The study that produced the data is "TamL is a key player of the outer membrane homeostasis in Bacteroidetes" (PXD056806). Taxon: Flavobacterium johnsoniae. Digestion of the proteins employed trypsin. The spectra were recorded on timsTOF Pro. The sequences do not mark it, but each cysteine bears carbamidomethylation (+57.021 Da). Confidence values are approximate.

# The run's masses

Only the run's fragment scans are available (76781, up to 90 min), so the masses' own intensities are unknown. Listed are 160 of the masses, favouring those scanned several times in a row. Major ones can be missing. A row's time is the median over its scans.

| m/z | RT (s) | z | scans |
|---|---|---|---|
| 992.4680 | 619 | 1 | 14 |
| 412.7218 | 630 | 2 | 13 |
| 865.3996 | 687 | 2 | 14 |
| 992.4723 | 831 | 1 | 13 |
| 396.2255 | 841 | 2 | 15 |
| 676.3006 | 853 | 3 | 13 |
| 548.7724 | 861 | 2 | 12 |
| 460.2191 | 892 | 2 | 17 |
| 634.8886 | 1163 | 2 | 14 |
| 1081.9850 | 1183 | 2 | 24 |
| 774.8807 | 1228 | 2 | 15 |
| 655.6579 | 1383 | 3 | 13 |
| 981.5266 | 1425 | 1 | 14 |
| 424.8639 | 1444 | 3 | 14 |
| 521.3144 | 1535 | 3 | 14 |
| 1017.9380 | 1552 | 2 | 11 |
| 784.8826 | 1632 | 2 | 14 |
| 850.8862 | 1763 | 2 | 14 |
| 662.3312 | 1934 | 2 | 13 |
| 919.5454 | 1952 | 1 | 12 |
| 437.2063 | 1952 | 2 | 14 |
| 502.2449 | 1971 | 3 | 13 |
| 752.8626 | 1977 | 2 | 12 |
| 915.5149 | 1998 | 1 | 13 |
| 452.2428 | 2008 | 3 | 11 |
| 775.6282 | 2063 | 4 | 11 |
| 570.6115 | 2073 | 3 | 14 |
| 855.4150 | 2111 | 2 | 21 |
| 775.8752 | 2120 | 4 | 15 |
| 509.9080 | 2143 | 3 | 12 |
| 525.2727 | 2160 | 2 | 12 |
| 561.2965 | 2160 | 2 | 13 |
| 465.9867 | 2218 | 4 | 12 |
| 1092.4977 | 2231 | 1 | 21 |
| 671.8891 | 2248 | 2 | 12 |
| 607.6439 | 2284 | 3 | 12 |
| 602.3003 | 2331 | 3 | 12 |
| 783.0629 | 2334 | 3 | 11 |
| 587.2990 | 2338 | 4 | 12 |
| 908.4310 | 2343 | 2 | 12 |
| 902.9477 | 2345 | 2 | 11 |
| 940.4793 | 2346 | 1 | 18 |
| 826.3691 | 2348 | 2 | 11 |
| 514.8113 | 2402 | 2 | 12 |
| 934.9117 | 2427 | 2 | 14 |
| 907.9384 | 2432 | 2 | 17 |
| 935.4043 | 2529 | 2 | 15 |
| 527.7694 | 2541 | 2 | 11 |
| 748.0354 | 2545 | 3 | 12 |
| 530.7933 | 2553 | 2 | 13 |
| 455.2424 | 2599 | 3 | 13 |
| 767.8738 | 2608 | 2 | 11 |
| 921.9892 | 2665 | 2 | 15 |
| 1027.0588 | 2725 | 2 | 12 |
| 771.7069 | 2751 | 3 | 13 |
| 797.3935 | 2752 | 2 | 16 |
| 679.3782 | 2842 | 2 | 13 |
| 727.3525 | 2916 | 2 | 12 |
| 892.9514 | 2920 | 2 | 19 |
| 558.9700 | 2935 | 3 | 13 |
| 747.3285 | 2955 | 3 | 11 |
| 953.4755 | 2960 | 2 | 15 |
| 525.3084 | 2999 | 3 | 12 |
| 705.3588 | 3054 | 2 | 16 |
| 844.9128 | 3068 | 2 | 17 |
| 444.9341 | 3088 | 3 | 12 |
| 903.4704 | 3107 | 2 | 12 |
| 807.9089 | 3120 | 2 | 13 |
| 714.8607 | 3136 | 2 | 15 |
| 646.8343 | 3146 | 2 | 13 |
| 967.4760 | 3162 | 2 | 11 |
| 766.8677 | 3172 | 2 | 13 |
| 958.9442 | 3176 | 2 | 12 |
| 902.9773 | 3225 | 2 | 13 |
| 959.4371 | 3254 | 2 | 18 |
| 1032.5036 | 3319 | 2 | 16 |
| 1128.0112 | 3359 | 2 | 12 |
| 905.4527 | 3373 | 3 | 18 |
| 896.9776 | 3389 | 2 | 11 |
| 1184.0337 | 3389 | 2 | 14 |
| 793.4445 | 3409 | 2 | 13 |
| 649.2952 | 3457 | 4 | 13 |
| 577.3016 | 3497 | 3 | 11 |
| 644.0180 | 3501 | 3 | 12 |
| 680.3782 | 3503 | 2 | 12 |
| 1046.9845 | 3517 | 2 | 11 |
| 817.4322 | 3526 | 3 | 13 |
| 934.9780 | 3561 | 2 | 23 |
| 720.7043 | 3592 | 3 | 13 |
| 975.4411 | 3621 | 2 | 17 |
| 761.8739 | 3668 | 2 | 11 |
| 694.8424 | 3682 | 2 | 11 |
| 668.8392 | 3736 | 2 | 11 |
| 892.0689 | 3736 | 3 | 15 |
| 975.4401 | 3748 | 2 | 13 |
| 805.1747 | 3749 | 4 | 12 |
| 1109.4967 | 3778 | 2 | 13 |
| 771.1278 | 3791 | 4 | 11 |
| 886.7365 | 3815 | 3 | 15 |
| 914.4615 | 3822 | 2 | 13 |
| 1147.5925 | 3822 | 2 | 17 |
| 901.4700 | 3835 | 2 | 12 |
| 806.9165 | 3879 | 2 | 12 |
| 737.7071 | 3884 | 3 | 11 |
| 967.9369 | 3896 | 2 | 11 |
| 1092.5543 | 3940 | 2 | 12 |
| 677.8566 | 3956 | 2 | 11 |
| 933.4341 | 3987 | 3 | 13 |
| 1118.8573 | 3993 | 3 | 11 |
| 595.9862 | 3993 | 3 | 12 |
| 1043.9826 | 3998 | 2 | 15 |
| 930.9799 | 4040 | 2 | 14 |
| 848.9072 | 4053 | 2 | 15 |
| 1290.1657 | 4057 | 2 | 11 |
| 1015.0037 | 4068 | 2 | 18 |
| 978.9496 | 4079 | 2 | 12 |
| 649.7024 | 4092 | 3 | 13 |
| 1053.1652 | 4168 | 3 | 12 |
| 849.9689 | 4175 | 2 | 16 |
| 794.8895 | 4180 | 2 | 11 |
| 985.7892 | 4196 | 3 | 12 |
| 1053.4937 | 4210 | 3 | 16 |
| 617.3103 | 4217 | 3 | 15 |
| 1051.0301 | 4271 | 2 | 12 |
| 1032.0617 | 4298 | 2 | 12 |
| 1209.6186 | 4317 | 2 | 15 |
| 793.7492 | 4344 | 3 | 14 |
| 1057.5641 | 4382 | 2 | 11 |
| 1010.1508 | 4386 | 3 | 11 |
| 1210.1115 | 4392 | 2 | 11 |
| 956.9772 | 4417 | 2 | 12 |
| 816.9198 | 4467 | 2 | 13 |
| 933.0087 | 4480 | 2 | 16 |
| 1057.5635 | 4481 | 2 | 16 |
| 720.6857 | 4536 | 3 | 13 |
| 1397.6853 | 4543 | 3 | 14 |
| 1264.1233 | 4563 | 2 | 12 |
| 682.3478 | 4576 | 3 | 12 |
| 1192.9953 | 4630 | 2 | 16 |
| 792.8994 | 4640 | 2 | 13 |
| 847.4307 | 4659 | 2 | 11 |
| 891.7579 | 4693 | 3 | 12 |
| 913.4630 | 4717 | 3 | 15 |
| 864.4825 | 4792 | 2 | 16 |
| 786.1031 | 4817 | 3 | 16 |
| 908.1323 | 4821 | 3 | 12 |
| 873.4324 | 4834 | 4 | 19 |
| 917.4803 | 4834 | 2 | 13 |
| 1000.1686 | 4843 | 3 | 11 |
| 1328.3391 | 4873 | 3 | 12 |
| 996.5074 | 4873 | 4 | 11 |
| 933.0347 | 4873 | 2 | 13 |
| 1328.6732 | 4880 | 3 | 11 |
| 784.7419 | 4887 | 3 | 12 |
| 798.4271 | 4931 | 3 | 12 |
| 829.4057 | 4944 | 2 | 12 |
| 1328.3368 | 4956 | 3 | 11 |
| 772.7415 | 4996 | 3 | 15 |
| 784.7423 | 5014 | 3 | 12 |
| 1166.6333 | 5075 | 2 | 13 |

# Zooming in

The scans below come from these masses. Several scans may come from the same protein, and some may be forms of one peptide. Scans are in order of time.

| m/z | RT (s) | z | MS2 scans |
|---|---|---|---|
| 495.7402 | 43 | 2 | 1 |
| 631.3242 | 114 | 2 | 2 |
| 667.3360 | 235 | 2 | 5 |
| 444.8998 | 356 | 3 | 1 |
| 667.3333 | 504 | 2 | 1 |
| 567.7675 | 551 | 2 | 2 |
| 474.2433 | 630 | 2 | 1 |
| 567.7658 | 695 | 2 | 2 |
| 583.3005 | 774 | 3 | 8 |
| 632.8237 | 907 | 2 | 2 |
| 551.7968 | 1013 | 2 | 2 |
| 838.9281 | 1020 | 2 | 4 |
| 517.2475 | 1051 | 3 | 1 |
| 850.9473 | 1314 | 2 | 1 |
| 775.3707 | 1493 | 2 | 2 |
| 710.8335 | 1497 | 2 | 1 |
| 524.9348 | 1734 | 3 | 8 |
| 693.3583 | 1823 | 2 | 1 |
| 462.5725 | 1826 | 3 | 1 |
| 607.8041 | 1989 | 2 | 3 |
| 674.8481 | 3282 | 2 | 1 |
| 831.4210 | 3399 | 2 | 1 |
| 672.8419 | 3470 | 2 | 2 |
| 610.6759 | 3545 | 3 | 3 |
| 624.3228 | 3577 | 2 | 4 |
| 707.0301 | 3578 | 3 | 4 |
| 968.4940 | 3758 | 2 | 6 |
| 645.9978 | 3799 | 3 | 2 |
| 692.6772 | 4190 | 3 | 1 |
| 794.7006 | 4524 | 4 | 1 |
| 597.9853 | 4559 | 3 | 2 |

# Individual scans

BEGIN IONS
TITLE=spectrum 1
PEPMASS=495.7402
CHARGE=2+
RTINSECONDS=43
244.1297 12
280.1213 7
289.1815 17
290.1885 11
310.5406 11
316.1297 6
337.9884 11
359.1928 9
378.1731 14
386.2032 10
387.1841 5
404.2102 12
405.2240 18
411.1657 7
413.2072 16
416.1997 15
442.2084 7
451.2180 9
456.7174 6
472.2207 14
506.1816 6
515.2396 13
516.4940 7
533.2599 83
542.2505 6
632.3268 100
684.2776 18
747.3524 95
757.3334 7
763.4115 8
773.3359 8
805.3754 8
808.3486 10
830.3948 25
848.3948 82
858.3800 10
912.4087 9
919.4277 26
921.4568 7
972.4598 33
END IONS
Ion assignments: y3 at 289.1815, y4 at 404.2102, y5 at 533.2599, y6 at 632.3268, y7 at 747.3524, y8 at 848.3948, y9 at 919.4277, b3 at 244.1297, b8 at 773.3359, y4-H2O at 386.2032, y4-NH3 at 387.1841, y5-H2O at 515.2396, y8-H2O at 830.3948, y9-H2O²⁺ at 451.2180, b7-H2O at 684.2776
Leading candidate: AATDVEN[Deamidated]AAK (98%)
Protein: Late embryogenesis abundant protein (SAMN05444388_101126, A0A1M6RQP1)

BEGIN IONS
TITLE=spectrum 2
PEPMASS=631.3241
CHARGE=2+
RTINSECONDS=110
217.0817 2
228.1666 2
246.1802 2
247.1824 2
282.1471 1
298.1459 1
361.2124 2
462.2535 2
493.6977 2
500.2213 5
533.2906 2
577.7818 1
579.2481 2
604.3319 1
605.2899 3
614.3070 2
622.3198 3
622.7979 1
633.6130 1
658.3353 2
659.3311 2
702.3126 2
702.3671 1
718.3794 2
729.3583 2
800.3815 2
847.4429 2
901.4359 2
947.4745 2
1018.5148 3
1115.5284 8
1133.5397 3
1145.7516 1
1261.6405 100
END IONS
Ion assignments: y2 at 246.1802, y3 at 361.2124, y4 at 462.2535, y5 at 533.2906, y6 at 604.3319, y7 at 718.3794, y9 at 947.4745, y10 at 1018.5148, y11 at 1133.5397, b7 at 729.3583, b8 at 800.3815, b9 at 901.4359, b11 at 1115.5284, b10-NH3²⁺ at 500.2213, precursor-H2O²⁺ at 622.3198, precursor at 1261.6405
Leading candidate: KDATQNAATDVK (99%)
Protein: Late embryogenesis abundant protein (SAMN05444388_101126, A0A1M6RQP1)

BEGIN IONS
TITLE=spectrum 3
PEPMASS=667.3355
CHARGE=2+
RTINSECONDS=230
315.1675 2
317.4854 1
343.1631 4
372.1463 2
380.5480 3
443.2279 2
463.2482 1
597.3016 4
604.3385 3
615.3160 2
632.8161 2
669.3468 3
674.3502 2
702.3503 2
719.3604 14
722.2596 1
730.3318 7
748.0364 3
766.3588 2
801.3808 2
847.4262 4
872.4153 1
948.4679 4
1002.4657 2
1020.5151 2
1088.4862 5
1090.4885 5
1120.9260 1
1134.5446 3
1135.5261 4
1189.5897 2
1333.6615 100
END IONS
Compared with scan 2, this peptide measures about 72.02 Da heavier. Recurring here: scan 2's y6. Moved by the same mass: that scan's b7 to 801.3808 (b8 here), b8 to 872.4153 (b9 here).
Ion assignments: y6 at 604.3385, y7 at 719.3604, y8 at 847.4262, y9 at 948.4679, y11 at 1134.5446, b3 at 315.1675, b6 at 615.3160, b7 at 730.3318, b8 at 801.3808, b9 at 872.4153, b11 at 1088.4862, y10-NH3 at 1002.4657, b6-H2O at 597.3016, a7 at 702.3503, precursor at 1333.6615
Leading candidate: AKDATQN[Deamidated]AATDVK (99%)
Protein: Late embryogenesis abundant protein (SAMN05444388_101126, A0A1M6RQP1)

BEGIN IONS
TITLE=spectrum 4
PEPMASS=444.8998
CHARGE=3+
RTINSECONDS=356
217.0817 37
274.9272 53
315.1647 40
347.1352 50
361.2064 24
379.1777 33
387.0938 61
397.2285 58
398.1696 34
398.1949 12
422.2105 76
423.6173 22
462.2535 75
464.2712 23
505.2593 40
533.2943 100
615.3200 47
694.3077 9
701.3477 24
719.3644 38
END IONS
Against scan 2, the neutral mass is about 71.04 Da heavier. Recurring here: that scan's y3, y4 and y5.
Ion assignments: y3 at 361.2064, y4 at 462.2535, y5 at 533.2943, b3 at 315.1647, y7-NH3 at 701.3477
Leading candidate: AKDATQNAATDVK (90%)
Protein: Late embryogenesis abundant protein (SAMN05444388_101126, A0A1M6RQP1)

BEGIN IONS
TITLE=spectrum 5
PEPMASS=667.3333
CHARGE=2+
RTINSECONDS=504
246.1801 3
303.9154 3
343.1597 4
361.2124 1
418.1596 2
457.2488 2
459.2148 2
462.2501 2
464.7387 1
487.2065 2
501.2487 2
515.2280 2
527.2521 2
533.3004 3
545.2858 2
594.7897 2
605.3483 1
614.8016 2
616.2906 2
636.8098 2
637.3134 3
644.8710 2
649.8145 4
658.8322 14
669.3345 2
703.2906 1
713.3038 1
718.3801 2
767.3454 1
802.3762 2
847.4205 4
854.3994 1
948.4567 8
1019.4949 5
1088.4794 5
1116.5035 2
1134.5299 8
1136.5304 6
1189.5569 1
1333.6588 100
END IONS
Same precursor as scan 3, but 5 min later. A modification may sit on another residue here, which would move the fragments between the two sites. Shared peaks include scan 3's b11, y8, y9 and y11.
Ion assignments: y2 at 246.1801, y3 at 361.2124, y4 at 462.2501, y5 at 533.3004, y7 at 718.3801, y8 at 847.4205, y9 at 948.4567, y10 at 1019.4949, y11 at 1134.5299, b6 at 616.2906, b11 at 1088.4794, y10-H2O²⁺ at 501.2487, y11-H2O at 1116.5035, b7-NH3 at 713.3038, b9-H2O at 854.3994, precursor-NH3²⁺ at 658.8322, precursor at 1333.6588
Leading candidate: AKDATQ[Deamidated]NAATDVK (98%)
Protein: Late embryogenesis abundant protein (SAMN05444388_101126, A0A1M6RQP1)

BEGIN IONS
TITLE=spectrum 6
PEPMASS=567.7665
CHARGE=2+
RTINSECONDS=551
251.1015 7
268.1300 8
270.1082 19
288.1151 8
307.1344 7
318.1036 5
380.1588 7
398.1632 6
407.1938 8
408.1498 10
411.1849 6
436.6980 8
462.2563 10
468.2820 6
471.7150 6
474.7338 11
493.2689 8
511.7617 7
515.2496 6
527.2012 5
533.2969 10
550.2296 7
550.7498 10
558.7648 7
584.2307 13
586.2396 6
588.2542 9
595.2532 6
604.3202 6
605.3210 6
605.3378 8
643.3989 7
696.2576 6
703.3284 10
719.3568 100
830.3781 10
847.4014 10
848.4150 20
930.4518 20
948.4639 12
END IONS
Relative to scan 5, the neutral mass is about 199.13 Da lighter. The peaks in common include that scan's y4, y5, y8 and y9.
Ion assignments: y4 at 462.2563, y5 at 533.2969, y6 at 604.3202, y7 at 719.3568, y8 at 847.4014, y9 at 948.4639, y9²⁺ at 474.7338, b3 at 288.1151, y8-NH3 at 830.3781, y9-H2O at 930.4518, b3-H2O at 270.1082, b4-H2O at 398.1632, b6-H2O at 584.2307, precursor-H2O²⁺ at 558.7648
Leading candidate: DATQN[Deamidated]AATDVK (95%)
Protein: Late embryogenesis abundant protein (SAMN05444388_101126, A0A1M6RQP1)

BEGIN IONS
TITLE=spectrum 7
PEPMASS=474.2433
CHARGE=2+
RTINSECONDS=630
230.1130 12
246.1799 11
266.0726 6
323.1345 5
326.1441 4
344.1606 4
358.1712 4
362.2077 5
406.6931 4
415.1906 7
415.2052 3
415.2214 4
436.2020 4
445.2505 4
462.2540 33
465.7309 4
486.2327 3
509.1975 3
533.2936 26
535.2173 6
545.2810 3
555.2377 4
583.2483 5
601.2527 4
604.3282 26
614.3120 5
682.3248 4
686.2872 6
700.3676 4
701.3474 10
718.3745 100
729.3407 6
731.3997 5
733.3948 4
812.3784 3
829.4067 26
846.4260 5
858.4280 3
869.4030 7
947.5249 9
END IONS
Against scan 2, this peptide measures about 314.16 Da lighter. Shared peaks include that scan's y2, y4, y5, y6 and y7. Moved by the same mass: scan 2's b7 to 415.1906 (b4 here).
Ion assignments: y2 at 246.1799, y4 at 462.2540, y5 at 533.2936, y6 at 604.3282, y7 at 718.3745, y8 at 846.4260, b2 at 230.1130, b3 at 344.1606, b4 at 415.1906, b5 at 486.2327, y7-H2O at 700.3676, y7-NH3 at 701.3474, y8-NH3 at 829.4067, y8-NH3²⁺ at 415.2052, b3-H2O at 326.1441, precursor-NH3²⁺ at 465.7309, int. NAAT at 358.1712
Leading candidate: TQNAATDVK (99%)
Protein: Late embryogenesis abundant protein (SAMN05444388_101126, A0A1M6RQP1)

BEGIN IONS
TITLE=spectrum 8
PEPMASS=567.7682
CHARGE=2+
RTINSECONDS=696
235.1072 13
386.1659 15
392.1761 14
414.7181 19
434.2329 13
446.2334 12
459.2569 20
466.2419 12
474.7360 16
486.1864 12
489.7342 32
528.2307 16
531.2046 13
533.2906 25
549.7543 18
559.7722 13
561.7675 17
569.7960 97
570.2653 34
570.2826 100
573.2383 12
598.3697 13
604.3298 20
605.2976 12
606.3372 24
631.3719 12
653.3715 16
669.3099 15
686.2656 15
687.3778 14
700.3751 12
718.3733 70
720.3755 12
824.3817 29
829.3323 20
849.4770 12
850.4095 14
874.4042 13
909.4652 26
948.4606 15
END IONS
The same precursor as scan 6, but 2 min later. A modification may sit on another residue here, which would move the fragments between the two sites. Shared peaks include that scan's y5, y6, y9 and y9²⁺.
Ion assignments: y5 at 533.2906, y6 at 604.3298, y7 at 718.3733, y9 at 948.4606, y9²⁺ at 474.7360, b5 at 531.2046
Leading candidate: DATQ[Deamidated]NAATDVK (65%)
Protein: Late embryogenesis abundant protein (SAMN05444388_101126, A0A1M6RQP1), if the peptide is right

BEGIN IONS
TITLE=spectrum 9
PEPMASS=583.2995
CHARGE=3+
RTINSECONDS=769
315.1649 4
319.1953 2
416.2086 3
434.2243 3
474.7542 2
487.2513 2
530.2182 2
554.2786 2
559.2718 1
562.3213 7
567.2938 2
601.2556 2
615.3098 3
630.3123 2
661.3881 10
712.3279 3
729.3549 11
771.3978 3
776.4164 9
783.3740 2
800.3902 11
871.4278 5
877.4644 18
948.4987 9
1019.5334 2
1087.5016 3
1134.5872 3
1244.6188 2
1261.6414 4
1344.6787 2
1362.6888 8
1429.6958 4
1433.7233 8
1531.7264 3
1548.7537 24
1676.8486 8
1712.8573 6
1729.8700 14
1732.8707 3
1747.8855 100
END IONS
Relative to scan 4, this peptide measures about 415.20 Da heavier. Shared peaks include scan 4's b3. Moved by the same mass: scan 4's y3 to 776.4164 (y7 here), y4 to 877.4644 (y8 here), y5 to 948.4987 (y9 here).
Ion assignments: y3 at 319.1953, y4 at 434.2243, y5 at 562.3213, y6 at 661.3881, y7 at 776.4164, y8 at 877.4644, y9 at 948.4987, y9²⁺ at 474.7542, y10 at 1019.5334, y11²⁺ at 567.2938, y12 at 1261.6414, y13 at 1362.6888, y14 at 1433.7233, y15 at 1548.7537, y16 at 1676.8486, b3 at 315.1649, b5 at 487.2513, b6 at 615.3098, b7 at 729.3549, b8 at 800.3902, b9 at 871.4278, b11 at 1087.5016, b14 at 1429.6958, y12-NH3 at 1244.6188, y13-H2O at 1344.6787, y15-NH3 at 1531.7264, b7-NH3 at 712.3279, precursor at 1747.8855
Leading candidate: AKDATQNAATDVKDATK (99%)
Protein: Late embryogenesis abundant protein (SAMN05444388_101126, A0A1M6RQP1)

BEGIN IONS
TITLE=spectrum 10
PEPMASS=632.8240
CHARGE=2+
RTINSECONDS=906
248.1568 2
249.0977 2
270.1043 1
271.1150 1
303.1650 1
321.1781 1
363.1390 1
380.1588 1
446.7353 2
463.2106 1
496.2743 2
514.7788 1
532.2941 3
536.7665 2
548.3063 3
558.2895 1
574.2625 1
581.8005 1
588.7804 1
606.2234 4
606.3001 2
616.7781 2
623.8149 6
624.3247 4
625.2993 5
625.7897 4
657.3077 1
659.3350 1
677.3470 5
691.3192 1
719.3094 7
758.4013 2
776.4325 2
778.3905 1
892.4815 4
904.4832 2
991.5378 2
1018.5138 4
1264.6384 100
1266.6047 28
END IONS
Ion assignments: y2 at 248.1568, y6 at 606.3001, y7 at 677.3470, y9 at 892.4815, y9²⁺ at 446.7353, y10 at 991.5378, y10²⁺ at 496.2743, b7 at 659.3350, precursor-H2O²⁺ at 623.8149, precursor at 1264.6384
Leading candidate: DSAVSKAESAATK (90%)
Protein: Late embryogenesis abundant protein (SAMN05444388_101126, A0A1M6RQP1)

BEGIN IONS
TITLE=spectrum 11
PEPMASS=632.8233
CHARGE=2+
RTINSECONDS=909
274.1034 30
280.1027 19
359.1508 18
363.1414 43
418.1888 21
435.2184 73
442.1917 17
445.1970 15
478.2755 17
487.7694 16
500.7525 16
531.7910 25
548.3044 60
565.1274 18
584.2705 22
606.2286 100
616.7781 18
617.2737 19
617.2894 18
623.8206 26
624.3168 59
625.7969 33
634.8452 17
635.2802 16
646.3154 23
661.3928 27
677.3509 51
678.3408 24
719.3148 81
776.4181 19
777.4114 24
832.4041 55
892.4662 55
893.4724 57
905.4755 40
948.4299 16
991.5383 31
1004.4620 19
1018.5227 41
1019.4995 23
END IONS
The same precursor as scan 10 and at about the same time. The peaks in common include that scan's y7, y9 and y10.
Ion assignments: y7 at 677.3509, y9 at 892.4662, y10 at 991.5383, y11²⁺ at 531.7910, b3 at 274.1034, y10-NH3²⁺ at 487.7694, b5-H2O at 442.1917, precursor-H2O²⁺ at 623.8206, precursor-NH3²⁺ at 624.3168, y9 iso1 at 893.4724
Leading candidate: DSAVSKAESAATK (90%)
Protein: Late embryogenesis abundant protein (SAMN05444388_101126, A0A1M6RQP1)

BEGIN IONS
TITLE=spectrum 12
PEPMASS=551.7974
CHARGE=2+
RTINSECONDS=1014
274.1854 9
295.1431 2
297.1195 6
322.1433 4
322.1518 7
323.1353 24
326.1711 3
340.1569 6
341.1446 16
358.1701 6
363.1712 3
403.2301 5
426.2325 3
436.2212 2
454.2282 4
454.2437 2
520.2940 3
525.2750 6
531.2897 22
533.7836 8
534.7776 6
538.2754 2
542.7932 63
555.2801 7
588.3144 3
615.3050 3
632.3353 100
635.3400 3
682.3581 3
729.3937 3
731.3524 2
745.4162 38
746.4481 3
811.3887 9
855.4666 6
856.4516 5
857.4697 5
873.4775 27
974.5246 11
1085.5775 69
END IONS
Ion assignments: y2 at 274.1854, y3 at 403.2301, y4 at 531.2897, y5 at 632.3353, y6 at 745.4162, y7 at 873.4775, y8 at 974.5246, b3 at 358.1701, y5-NH3 at 615.3050, y7-H2O at 855.4666, y7-NH3 at 856.4516, b3-H2O at 340.1569, b3-NH3 at 341.1446, b4-NH3 at 454.2282, b5-NH3 at 555.2801, b6-H2O at 682.3581, b7-H2O at 811.3887, precursor-H2O²⁺ at 542.7932
Leading candidate: QTQITQEVR (99%)
Protein: Iron complex outermembrane recepter protein (SAMN05444388_113106, A0A1M5UDH3)

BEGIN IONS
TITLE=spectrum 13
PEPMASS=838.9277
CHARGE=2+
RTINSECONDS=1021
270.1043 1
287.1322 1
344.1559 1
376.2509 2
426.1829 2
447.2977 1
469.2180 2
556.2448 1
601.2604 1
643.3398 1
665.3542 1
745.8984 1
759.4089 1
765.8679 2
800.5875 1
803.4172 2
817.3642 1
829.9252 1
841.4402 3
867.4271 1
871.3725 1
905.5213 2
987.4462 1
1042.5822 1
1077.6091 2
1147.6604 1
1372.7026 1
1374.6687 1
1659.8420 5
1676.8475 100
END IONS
Ion assignments: y3 at 376.2509, y4 at 447.2977, y11 at 1147.6604, y14²⁺ at 745.8984, b6 at 601.2604, b10 at 987.4462, b15²⁺ at 765.8679, y13-NH3 at 1372.7026, b3-H2O at 270.1043, precursor-H2O²⁺ at 829.9252, precursor at 1676.8475
Leading candidate: DATQNAATDVKDATKK (90%)
Protein: Late embryogenesis abundant protein (SAMN05444388_101126, A0A1M6RQP1)

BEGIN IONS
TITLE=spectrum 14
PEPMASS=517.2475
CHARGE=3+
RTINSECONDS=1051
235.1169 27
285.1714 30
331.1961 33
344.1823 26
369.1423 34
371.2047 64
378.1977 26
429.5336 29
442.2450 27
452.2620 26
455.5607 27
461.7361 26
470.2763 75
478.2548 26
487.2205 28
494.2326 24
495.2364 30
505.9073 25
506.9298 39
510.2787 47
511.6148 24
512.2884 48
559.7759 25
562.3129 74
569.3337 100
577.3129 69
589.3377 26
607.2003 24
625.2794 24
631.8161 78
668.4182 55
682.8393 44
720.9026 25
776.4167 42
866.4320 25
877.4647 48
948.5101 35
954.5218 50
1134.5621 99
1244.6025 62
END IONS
Relative to scan 6, this peptide measures about 415.20 Da heavier. Shifted by that mass: scan 6's y4 to 877.4647 (y8 here), y5 to 948.5101 (y9 here), y7 to 1134.5621 (y11 here).
Ion assignments: y5 at 562.3129, y6²⁺ at 331.1961, y7 at 776.4167, y8 at 877.4647, y9 at 948.5101, y10²⁺ at 510.2787, y11 at 1134.5621, y12²⁺ at 631.8161, y12-H2O at 1244.6025
Leading candidate: DATQN[Deamidated]AATDVKDATK (90%) or DATQ[Deamidated]NAATDVKDATK (5%)
Same sequence; the site is what is uncertain.
Protein: Late embryogenesis abundant protein (SAMN05444388_101126, A0A1M6RQP1)

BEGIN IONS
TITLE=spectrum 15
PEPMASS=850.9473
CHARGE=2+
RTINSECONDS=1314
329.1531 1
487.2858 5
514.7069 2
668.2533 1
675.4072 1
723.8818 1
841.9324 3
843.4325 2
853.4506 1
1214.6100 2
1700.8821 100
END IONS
Ion assignments: y11 at 1214.6100, b4 at 487.2858, y3-NH3 at 329.1531, precursor-H2O²⁺ at 841.9324, precursor at 1700.8821
Leading candidate: KETKPADEELTLGNR (60%)
Protein: Late embryogenesis abundant protein (SAMN05444388_101126, A0A1M6RQP1), if the peptide is right

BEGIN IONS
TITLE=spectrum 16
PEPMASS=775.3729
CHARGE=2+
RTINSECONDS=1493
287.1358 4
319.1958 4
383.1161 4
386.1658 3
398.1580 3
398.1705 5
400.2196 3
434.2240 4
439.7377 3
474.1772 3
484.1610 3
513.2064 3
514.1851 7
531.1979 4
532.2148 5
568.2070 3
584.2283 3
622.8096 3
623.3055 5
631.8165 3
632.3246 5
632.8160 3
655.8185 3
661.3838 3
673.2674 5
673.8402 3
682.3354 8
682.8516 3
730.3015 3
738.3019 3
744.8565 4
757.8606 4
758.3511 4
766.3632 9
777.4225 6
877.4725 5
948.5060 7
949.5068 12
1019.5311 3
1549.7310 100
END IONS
Same neutral mass as scan 14, in a different charge state, but 7 min later. Shared peaks include scan 14's y8, y9 and y12²⁺.
Ion assignments: y3 at 319.1958, y4 at 434.2240, y6 at 661.3838, y8 at 877.4725, y9 at 948.5060, y10 at 1019.5311, y12²⁺ at 631.8165, y13²⁺ at 682.3354, b5 at 531.1979, b7 at 673.2674, y12-H2O²⁺ at 622.8096, y12-NH3²⁺ at 623.3055, b4-H2O at 398.1705, b5-NH3 at 514.1851, b6-H2O at 584.2283, precursor-H2O²⁺ at 766.3632, precursor at 1549.7310, int. QN[Deamidated]AA at 386.1658
Leading candidate: DATQN[Deamidated]AATDVKDATK (85%) or DATQ[Deamidated]NAATDVKDATK (15%)
Same sequence; the site is what is uncertain.
Protein: Late embryogenesis abundant protein (SAMN05444388_101126, A0A1M6RQP1)

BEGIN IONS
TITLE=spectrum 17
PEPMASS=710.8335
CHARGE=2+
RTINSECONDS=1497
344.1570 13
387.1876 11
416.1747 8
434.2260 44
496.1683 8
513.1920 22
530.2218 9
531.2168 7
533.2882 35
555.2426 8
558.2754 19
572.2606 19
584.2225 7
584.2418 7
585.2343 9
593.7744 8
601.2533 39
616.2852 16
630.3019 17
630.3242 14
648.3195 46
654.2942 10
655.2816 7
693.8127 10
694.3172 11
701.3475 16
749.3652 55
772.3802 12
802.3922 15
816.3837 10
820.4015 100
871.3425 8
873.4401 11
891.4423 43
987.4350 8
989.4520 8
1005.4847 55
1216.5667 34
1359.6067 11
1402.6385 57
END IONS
Ion assignments: y4 at 434.2260, y5 at 533.2882, y6 at 648.3195, y7 at 749.3652, y8 at 820.4015, y9 at 891.4423, y10 at 1005.4847, b4 at 416.1747, b5 at 530.2218, b6 at 601.2533, b10 at 987.4350, b11²⁺ at 558.2754, y6-H2O at 630.3019, y8-H2O at 802.3922, y9-H2O at 873.4401, y12-H2O at 1216.5667, b5-NH3 at 513.1920, b6-NH3 at 584.2225, b7-H2O at 654.2942, b9-NH3 at 871.3425, int. TQN at 344.1570, int. ATDV at 387.1876
Leading candidate: DATQNAATDVKDAT (99%)
Protein: Late embryogenesis abundant protein (SAMN05444388_101126, A0A1M6RQP1)

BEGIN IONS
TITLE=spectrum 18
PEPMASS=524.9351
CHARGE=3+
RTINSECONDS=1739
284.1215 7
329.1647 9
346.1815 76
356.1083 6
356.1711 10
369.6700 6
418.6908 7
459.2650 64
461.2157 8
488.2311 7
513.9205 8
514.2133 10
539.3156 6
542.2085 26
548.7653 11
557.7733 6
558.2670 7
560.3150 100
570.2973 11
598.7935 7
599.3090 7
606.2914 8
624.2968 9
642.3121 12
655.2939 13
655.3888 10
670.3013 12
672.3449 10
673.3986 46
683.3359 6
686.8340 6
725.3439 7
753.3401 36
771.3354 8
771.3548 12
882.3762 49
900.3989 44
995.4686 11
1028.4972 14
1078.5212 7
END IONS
Ion assignments: y3 at 346.1815, y4 at 459.2650, y5 at 560.3150, y6 at 673.3986, b6 at 642.3121, b7 at 771.3548, b8 at 900.3989, b10²⁺ at 557.7733, y6-H2O at 655.3888, y9-H2O at 1028.4972, y11-H2O²⁺ at 598.7935, b6-H2O at 624.2968, b7-H2O at 753.3401, b8-H2O at 882.3762, b9-H2O at 995.4686, b10-H2O²⁺ at 548.7653, int. PADEE at 542.2085, int. PADEEL at 655.2939
Leading candidate: ETKPADEELTLGNR (90%)
Protein: Late embryogenesis abundant protein (SAMN05444388_101126, A0A1M6RQP1)

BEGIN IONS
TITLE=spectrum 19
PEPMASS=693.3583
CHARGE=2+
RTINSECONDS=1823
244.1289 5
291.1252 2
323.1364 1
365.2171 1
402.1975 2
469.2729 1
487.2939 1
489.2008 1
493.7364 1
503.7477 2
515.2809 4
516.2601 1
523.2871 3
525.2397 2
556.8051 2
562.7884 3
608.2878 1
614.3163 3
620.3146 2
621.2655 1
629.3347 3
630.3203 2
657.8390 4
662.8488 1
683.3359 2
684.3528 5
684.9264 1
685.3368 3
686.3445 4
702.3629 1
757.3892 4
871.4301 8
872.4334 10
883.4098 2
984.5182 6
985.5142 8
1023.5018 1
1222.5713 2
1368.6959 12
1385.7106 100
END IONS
Ion assignments: y3 at 365.2171, y5 at 523.2871, y6 at 686.3445, y7 at 757.3892, y8 at 871.4301, y9 at 984.5182, y10²⁺ at 556.8051, y11²⁺ at 614.3163, y12²⁺ at 657.8390, b4 at 402.1975, b5 at 515.2809, b6 at 629.3347, b7-NH3 at 683.3359, b12-NH3 at 1222.5713, precursor-H2O²⁺ at 684.3528, precursor at 1385.7106
Leading candidate: ASDKINAYGTFAK (99%)
Protein: Iron complex outermembrane recepter protein (SAMN05444388_113106, A0A1M5UDH3)

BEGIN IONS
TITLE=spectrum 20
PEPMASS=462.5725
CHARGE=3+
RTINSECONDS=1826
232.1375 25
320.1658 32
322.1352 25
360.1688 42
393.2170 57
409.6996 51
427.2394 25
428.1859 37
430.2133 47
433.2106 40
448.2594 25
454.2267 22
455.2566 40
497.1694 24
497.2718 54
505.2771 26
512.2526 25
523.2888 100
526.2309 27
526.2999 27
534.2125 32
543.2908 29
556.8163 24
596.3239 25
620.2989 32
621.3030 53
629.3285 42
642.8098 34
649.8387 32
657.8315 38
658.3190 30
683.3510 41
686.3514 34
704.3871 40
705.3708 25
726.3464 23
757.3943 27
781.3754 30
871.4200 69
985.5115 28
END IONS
Same neutral mass as scan 19, in a different charge state and at about the same time. Shared peaks include that scan's b6, y5, y6, y7, y8, y10²⁺ and y12²⁺.
Ion assignments: y5 at 523.2888, y6 at 686.3514, y7 at 757.3943, y8 at 871.4200, y10²⁺ at 556.8163, y12²⁺ at 657.8315, b6 at 629.3285, b12²⁺ at 620.2989, y4-H2O at 448.2594, y5-H2O at 505.2771, b5-H2O at 497.2718
Leading candidate: ASDKINAYGTFAK (99%)
Protein: Iron complex outermembrane recepter protein (SAMN05444388_113106, A0A1M5UDH3)

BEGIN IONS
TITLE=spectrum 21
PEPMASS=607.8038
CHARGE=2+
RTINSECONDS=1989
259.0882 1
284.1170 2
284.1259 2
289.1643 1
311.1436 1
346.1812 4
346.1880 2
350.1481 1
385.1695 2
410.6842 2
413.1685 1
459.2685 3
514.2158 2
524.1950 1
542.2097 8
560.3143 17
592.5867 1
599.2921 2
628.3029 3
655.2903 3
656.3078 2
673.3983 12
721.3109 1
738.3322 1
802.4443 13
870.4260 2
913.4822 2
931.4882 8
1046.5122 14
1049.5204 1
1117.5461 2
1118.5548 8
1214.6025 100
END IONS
Against scan 18, the neutral mass is about 358.19 Da lighter. The peaks in common include that scan's y3, y4, y5 and y6. Moved by the same mass: that scan's b6 to 284.1259 (b3 here), b7 to 413.1685 (b4 here), b8 to 542.2097 (b5 here).
Ion assignments: y2 at 289.1643, y3 at 346.1812, y4 at 459.2685, y5 at 560.3143, y6 at 673.3983, y7 at 802.4443, y8 at 931.4882, y9 at 1046.5122, y10 at 1117.5461, b3 at 284.1259, b4 at 413.1685, b5 at 542.2097, b6 at 655.2903, y8-H2O at 913.4822, b5-H2O at 524.1950, b7-H2O at 738.3322, a4 at 385.1695, a5 at 514.2158, precursor-NH3²⁺ at 599.2921, precursor at 1214.6025
Leading candidate: PADEELTLGNR (99%)
Protein: Late embryogenesis abundant protein (SAMN05444388_101126, A0A1M6RQP1)

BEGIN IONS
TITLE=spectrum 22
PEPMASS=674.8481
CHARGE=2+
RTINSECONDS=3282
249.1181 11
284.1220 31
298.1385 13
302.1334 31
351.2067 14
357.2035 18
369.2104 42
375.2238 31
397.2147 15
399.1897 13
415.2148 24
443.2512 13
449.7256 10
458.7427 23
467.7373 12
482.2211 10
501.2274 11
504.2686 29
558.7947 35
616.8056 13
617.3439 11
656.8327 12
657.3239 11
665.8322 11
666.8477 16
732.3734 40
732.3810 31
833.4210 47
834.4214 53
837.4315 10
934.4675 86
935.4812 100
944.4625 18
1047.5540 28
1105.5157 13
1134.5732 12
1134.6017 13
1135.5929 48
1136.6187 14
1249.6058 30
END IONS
Ion assignments: y3 at 375.2238, y4 at 504.2686, y5 at 617.3439, y6 at 732.3810, y7 at 833.4210, y8 at 934.4675, y8²⁺ at 467.7373, y9 at 1047.5540, y10 at 1134.6017, y11 at 1249.6058, b3 at 302.1334, b4 at 415.2148, y8-H2O²⁺ at 458.7427, y10-H2O²⁺ at 558.7947, y11-NH3²⁺ at 616.8056, b3-H2O at 284.1220, b4-H2O at 397.2147, precursor-H2O²⁺ at 665.8322
Leading candidate: VDSLTTDIEEVK (99%)
Protein: Late embryogenesis abundant protein (SAMN05444388_101126, A0A1M6RQP1)

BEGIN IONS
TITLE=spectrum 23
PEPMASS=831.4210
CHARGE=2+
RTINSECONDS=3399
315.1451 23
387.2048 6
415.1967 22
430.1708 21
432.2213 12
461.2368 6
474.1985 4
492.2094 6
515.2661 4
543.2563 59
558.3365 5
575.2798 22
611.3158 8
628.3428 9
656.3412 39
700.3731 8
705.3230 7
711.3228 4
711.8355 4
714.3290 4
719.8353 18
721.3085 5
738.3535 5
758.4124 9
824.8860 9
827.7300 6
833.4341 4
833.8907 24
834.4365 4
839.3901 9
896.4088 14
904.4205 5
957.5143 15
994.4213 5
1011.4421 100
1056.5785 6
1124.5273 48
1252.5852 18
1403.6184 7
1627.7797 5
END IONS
Ion assignments: y5 at 558.3365, y7 at 758.4124, y9 at 957.5143, y10 at 1056.5785, y13²⁺ at 700.3731, b4 at 492.2094, b6 at 705.3230, b8 at 904.4205, b4-H2O at 474.1985
Leading candidate: DFQTNVQAAELGVNR (90%)
Protein: Iron complex outermembrane recepter protein (SAMN05444388_113106, A0A1M5UDH3)

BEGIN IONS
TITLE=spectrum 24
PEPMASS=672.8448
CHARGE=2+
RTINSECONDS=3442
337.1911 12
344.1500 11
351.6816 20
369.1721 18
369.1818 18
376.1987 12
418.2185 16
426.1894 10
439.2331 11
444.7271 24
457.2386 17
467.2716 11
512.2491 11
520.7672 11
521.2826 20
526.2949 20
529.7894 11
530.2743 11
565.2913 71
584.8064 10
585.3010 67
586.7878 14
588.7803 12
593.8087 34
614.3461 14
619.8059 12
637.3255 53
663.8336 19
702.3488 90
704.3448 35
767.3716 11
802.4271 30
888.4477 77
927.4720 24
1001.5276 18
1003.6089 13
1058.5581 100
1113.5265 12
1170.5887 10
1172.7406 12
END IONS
Ion assignments: y3 at 418.2185, y4 at 565.2913, y5 at 702.3488, y7 at 888.4477, y7²⁺ at 444.7271, y8 at 1001.5276, y9 at 1058.5581, y9²⁺ at 529.7894, y10²⁺ at 593.8087, y11²⁺ at 637.3255, b4 at 344.1500, b5 at 457.2386, b9 at 927.4720, b10 at 1113.5265, b11 at 1170.5887, y9-H2O²⁺ at 520.7672, y10-H2O²⁺ at 584.8064, y10-NH3²⁺ at 585.3010, b5-H2O at 439.2331, precursor-H2O²⁺ at 663.8336
Leading candidate: ASQGLSVHFWGR (99%)
Protein: Iron complex outermembrane recepter protein (SAMN05444388_113106, A0A1M5UDH3)

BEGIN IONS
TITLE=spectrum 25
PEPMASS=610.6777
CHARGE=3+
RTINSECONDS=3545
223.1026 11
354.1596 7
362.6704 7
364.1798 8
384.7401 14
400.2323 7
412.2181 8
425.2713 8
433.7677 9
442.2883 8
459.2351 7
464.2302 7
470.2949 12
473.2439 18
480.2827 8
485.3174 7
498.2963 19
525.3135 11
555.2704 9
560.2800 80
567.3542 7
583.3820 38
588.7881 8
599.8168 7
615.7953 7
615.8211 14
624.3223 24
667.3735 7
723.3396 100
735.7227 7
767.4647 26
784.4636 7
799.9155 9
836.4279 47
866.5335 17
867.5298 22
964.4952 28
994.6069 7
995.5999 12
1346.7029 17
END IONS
Ion assignments: y4 at 473.2439, y5 at 560.2800, y6 at 723.3396, y7 at 836.4279, y8 at 964.4952, y11²⁺ at 624.3223, y12 at 1346.7029, b5 at 583.3820, b7 at 767.4647, b8 at 866.5335, b8²⁺ at 433.7677, b9 at 994.6069, int. PSVQ at 412.2181, int. KELV at 470.2949
Leading candidate: IKELVPSVQLYSSNPR (99%)
Protein: Iron complex outermembrane recepter protein (SAMN05444388_113106, A0A1M5UDH3)

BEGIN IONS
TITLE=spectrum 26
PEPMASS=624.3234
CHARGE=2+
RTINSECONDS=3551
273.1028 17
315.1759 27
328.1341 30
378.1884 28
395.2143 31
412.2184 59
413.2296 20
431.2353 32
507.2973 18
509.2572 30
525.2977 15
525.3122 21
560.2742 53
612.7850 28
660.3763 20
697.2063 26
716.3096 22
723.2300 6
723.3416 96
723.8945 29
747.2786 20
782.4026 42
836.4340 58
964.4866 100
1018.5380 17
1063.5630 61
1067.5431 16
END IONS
Against scan 25, this peptide measures about 582.38 Da lighter. Shared peaks include that scan's y5, y6, y7 and y8. Shifted by that mass: scan 25's b9 to 412.2184 (b4 here).
Ion assignments: y5 at 560.2742, y6 at 723.3416, y7 at 836.4340, y8 at 964.4866, y9 at 1063.5630, b4 at 412.2184, b5 at 525.2977, b5-H2O at 507.2973
Leading candidate: PSVQLYSSNPR (99%)
Protein: Iron complex outermembrane recepter protein (SAMN05444388_113106, A0A1M5UDH3)

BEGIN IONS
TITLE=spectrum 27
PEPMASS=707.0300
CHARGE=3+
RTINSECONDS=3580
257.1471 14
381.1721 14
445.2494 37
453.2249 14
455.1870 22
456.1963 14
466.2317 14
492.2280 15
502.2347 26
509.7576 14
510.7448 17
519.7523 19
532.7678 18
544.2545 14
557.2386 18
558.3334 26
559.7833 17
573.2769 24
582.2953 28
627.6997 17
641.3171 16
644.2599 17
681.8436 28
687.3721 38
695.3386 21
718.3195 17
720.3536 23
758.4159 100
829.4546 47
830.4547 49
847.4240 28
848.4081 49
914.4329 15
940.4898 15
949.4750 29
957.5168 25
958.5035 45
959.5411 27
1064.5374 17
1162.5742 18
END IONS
Against scan 23, this peptide measures about 457.24 Da heavier. Shared peaks include scan 23's y5, y7 and y9. Moved by the same mass: that scan's b6 to 1162.5742 (b10 here).
Ion assignments: y4 at 445.2494, y5 at 558.3334, y6 at 687.3721, y7 at 758.4159, y8 at 829.4546, y9 at 957.5168, b5 at 573.2769, b6 at 720.3536, b7 at 848.4081, b8 at 949.4750, b10 at 1162.5742, y9-NH3 at 940.4898, b8-H2O²⁺ at 466.2317, y8 iso1 at 830.4547
Leading candidate: TDIKDFQTNVQAAELGVNR (99%)
Protein: Iron complex outermembrane recepter protein (SAMN05444388_113106, A0A1M5UDH3)

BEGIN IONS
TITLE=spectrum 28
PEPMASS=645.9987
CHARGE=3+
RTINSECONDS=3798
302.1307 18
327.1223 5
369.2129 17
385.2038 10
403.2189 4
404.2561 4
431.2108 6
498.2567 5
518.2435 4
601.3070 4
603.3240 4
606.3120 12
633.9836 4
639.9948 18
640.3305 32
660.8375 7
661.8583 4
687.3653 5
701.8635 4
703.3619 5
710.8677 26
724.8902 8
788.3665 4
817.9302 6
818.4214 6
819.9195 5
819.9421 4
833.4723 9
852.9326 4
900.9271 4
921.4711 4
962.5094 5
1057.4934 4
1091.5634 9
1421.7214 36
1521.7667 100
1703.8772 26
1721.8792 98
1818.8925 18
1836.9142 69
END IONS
Compared with scan 22, this peptide measures about 587.29 Da heavier. Recurring here: scan 22's b3. Shifted by that mass: that scan's y3 to 962.5094 (y9 here), y4 to 1091.5634 (y10 here), y8 to 1521.7667 (y14 here), y10 to 1721.8792 (y16 here), y11 to 1836.9142 (y17 here).
Ion assignments: y4 at 404.2561, y6 at 606.3120, y8 at 833.4723, y9 at 962.5094, y10 at 1091.5634, y13²⁺ at 710.8677, y14 at 1521.7667, y15²⁺ at 817.9302, y16 at 1721.8792, y17 at 1836.9142, b3 at 302.1307, y13-H2O²⁺ at 701.8635, y16-H2O at 1703.8772, y16-NH3²⁺ at 852.9326, y17-H2O at 1818.8925, b5-H2O at 498.2567, precursor-H2O³⁺ at 639.9948, precursor-NH3³⁺ at 640.3305, int. SLTT at 403.2189
Leading candidate: VDSLTTDIEEVKDSAVSK (99%)
Protein: Late embryogenesis abundant protein (SAMN05444388_101126, A0A1M6RQP1)

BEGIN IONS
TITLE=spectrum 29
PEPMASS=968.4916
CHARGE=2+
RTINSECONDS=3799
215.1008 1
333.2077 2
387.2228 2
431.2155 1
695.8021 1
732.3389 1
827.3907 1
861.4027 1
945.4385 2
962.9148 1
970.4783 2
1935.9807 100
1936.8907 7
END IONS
Ion assignments: y3 at 333.2077, b2 at 215.1008, b7 at 732.3389, y4-NH3 at 387.2228, precursor at 1935.9807
Leading candidate: VDSLTTDIEEVKDSAVSK (60%)
Protein: Late embryogenesis abundant protein (SAMN05444388_101126, A0A1M6RQP1), if the peptide is right

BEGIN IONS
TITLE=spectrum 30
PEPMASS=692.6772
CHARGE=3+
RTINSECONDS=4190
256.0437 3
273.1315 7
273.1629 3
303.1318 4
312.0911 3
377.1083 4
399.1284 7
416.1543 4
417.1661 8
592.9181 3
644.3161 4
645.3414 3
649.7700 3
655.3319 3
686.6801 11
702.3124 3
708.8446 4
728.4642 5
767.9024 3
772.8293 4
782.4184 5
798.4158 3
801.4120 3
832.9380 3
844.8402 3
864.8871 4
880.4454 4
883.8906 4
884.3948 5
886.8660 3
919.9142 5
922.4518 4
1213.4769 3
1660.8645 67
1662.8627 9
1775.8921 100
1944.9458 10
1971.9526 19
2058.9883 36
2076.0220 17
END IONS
Ion assignments: y7 at 728.4642, y14²⁺ at 782.4184, y15 at 1660.8645, y16 at 1775.8921, b3 at 416.1543, y17-NH3 at 1944.9458, b3-NH3 at 399.1284, b15-NH3²⁺ at 864.8871, a2 at 273.1315, precursor-H2O³⁺ at 686.6801, precursor at 2076.0220
Leading candidate: NWDPSNDRDFTGLQVLAK (60%)
Protein: Iron complex outermembrane recepter protein (SAMN05444388_113106, A0A1M5UDH3), if the peptide is right

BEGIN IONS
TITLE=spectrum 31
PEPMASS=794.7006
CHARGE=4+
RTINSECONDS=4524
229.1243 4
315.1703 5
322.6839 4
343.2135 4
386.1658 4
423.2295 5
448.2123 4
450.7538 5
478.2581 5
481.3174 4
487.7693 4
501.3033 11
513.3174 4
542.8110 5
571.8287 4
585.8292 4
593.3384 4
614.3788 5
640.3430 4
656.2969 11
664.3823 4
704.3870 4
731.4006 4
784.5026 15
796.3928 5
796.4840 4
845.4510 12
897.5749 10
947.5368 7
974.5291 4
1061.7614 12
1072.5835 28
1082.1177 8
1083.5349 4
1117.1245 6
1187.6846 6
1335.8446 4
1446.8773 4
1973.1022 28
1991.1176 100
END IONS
Ion assignments: y4 at 501.3033, y5 at 614.3788, y7 at 784.5026, y8 at 897.5749, y12 at 1335.8446, y15²⁺ at 796.4840, y18²⁺ at 947.5368, y19 at 1991.1176, y19³⁺ at 664.3823, b7 at 731.4006, b8 at 845.4510, b8²⁺ at 423.2295, b11 at 1072.5835, b12²⁺ at 593.3384, y13-NH3 at 1446.8773, y19-H2O at 1973.1022
Leading candidate: SYKPVGVNVAGLPTNSAGQPLLDLAVIKPEK (90%)
Protein: Iron complex outermembrane recepter protein (SAMN05444388_113106, A0A1M5UDH3)

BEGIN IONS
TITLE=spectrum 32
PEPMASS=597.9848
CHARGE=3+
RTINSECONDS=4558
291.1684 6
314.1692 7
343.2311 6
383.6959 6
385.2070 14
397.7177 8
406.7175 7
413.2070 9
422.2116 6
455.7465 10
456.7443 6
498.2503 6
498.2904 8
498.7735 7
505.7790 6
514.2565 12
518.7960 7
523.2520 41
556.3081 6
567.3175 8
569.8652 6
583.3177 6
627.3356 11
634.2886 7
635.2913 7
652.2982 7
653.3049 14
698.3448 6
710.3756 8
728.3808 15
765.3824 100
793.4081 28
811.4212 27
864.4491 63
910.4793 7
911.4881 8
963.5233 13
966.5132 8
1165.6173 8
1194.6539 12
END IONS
Ion assignments: y3 at 291.1684, y4 at 422.2116, y5 at 523.2520, y6 at 652.2982, y7 at 765.3824, y8 at 864.4491, y9 at 963.5233, y11 at 1165.6173, y11²⁺ at 583.3177, b3 at 314.1692, b5 at 498.2904, b6 at 627.3356, b7 at 728.3808, y6-H2O at 634.2886, b7-H2O at 710.3756, b8-H2O at 811.4212, b9-H2O at 910.4793, int. AELA at 385.2070, b9-H2O iso1 at 911.4881
Leading candidate: IAELAETTVVIETMSGK (99%)
Protein: Sec translocon accessory complex subunit YajC (SAMN05444388_10658, A0A1M7C745)

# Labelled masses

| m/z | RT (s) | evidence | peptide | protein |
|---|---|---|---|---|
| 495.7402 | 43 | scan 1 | AATDVEN[Deamidated]AAK | Late embryogenesis abundant protein (A0A1M6RQP1) |
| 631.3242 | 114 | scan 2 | KDATQNAATDVK | Late embryogenesis abundant protein (A0A1M6RQP1) |
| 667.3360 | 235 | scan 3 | AKDATQN[Deamidated]AATDVK | Late embryogenesis abundant protein (A0A1M6RQP1) |
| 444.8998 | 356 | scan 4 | AKDATQNAATDVK | Late embryogenesis abundant protein (A0A1M6RQP1) |
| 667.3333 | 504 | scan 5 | AKDATQ[Deamidated]NAATDVK | Late embryogenesis abundant protein (A0A1M6RQP1) |
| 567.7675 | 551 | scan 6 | DATQN[Deamidated]AATDVK | Late embryogenesis abundant protein (A0A1M6RQP1) |
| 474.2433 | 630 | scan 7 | TQNAATDVK | Late embryogenesis abundant protein (A0A1M6RQP1) |
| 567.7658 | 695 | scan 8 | DATQ[Deamidated]NAATDVK (uncertain) | Late embryogenesis abundant protein (A0A1M6RQP1), if the peptide is right |
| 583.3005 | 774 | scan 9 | AKDATQNAATDVKDATK | Late embryogenesis abundant protein (A0A1M6RQP1) |
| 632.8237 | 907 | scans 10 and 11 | DSAVSKAESAATK | Late embryogenesis abundant protein (A0A1M6RQP1) |
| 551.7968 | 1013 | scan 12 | QTQITQEVR | Iron complex outermembrane recepter protein (A0A1M5UDH3) |
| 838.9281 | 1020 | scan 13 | DATQNAATDVKDATKK | Late embryogenesis abundant protein (A0A1M6RQP1) |
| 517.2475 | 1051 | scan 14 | DATQN[Deamidated]AATDVKDATK (site uncertain) | Late embryogenesis abundant protein (A0A1M6RQP1) |
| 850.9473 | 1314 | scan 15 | KETKPADEELTLGNR (uncertain) | Late embryogenesis abundant protein (A0A1M6RQP1), if the peptide is right |
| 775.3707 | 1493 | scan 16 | DATQN[Deamidated]AATDVKDATK (site uncertain) | Late embryogenesis abundant protein (A0A1M6RQP1) |
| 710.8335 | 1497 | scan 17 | DATQNAATDVKDAT | Late embryogenesis abundant protein (A0A1M6RQP1) |
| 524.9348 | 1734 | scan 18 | ETKPADEELTLGNR | Late embryogenesis abundant protein (A0A1M6RQP1) |
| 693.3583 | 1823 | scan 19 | ASDKINAYGTFAK | Iron complex outermembrane recepter protein (A0A1M5UDH3) |
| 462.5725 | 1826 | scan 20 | ASDKINAYGTFAK | Iron complex outermembrane recepter protein (A0A1M5UDH3) |
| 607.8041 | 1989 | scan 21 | PADEELTLGNR | Late embryogenesis abundant protein (A0A1M6RQP1) |
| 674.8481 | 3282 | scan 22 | VDSLTTDIEEVK | Late embryogenesis abundant protein (A0A1M6RQP1) |
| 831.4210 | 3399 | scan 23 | DFQTNVQAAELGVNR | Iron complex outermembrane recepter protein (A0A1M5UDH3) |
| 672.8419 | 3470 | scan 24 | ASQGLSVHFWGR | Iron complex outermembrane recepter protein (A0A1M5UDH3) |
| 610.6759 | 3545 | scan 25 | IKELVPSVQLYSSNPR | Iron complex outermembrane recepter protein (A0A1M5UDH3) |
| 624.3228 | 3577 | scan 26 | PSVQLYSSNPR | Iron complex outermembrane recepter protein (A0A1M5UDH3) |
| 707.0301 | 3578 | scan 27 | TDIKDFQTNVQAAELGVNR | Iron complex outermembrane recepter protein (A0A1M5UDH3) |
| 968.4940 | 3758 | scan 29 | VDSLTTDIEEVKDSAVSK (uncertain) | Late embryogenesis abundant protein (A0A1M6RQP1), if the peptide is right |
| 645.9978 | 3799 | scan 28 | VDSLTTDIEEVKDSAVSK | Late embryogenesis abundant protein (A0A1M6RQP1) |
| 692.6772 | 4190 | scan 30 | NWDPSNDRDFTGLQVLAK (uncertain) | Iron complex outermembrane recepter protein (A0A1M5UDH3), if the peptide is right |
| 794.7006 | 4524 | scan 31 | SYKPVGVNVAGLPTNSAGQPLLDLAVIKPEK | Iron complex outermembrane recepter protein (A0A1M5UDH3) |
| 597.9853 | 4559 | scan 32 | IAELAETTVVIETMSGK | Sec translocon accessory complex subunit YajC (A0A1M7C745) |

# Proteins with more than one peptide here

- Scans 1, 2, 3, 4, 5, 6, 7, 9, 10, 11, 13, 14, 16, 17, 18, 21, 22 and 28: 14 peptides of Late embryogenesis abundant protein (SAMN05444388_101126, A0A1M6RQP1). These scans cover residues 25-91 of its 132 residues. Scans 8, 15 and 29 may belong here too.
- Scans 12, 19, 20, 23, 24, 25, 26, 27 and 31: 8 peptides of Iron complex outermembrane recepter protein (SAMN05444388_113106, A0A1M5UDH3). These scans cover residues 143-158, 427-435, 581-624, 649-667 and 798-809 of its 848 residues. Scan 30 may belong here too.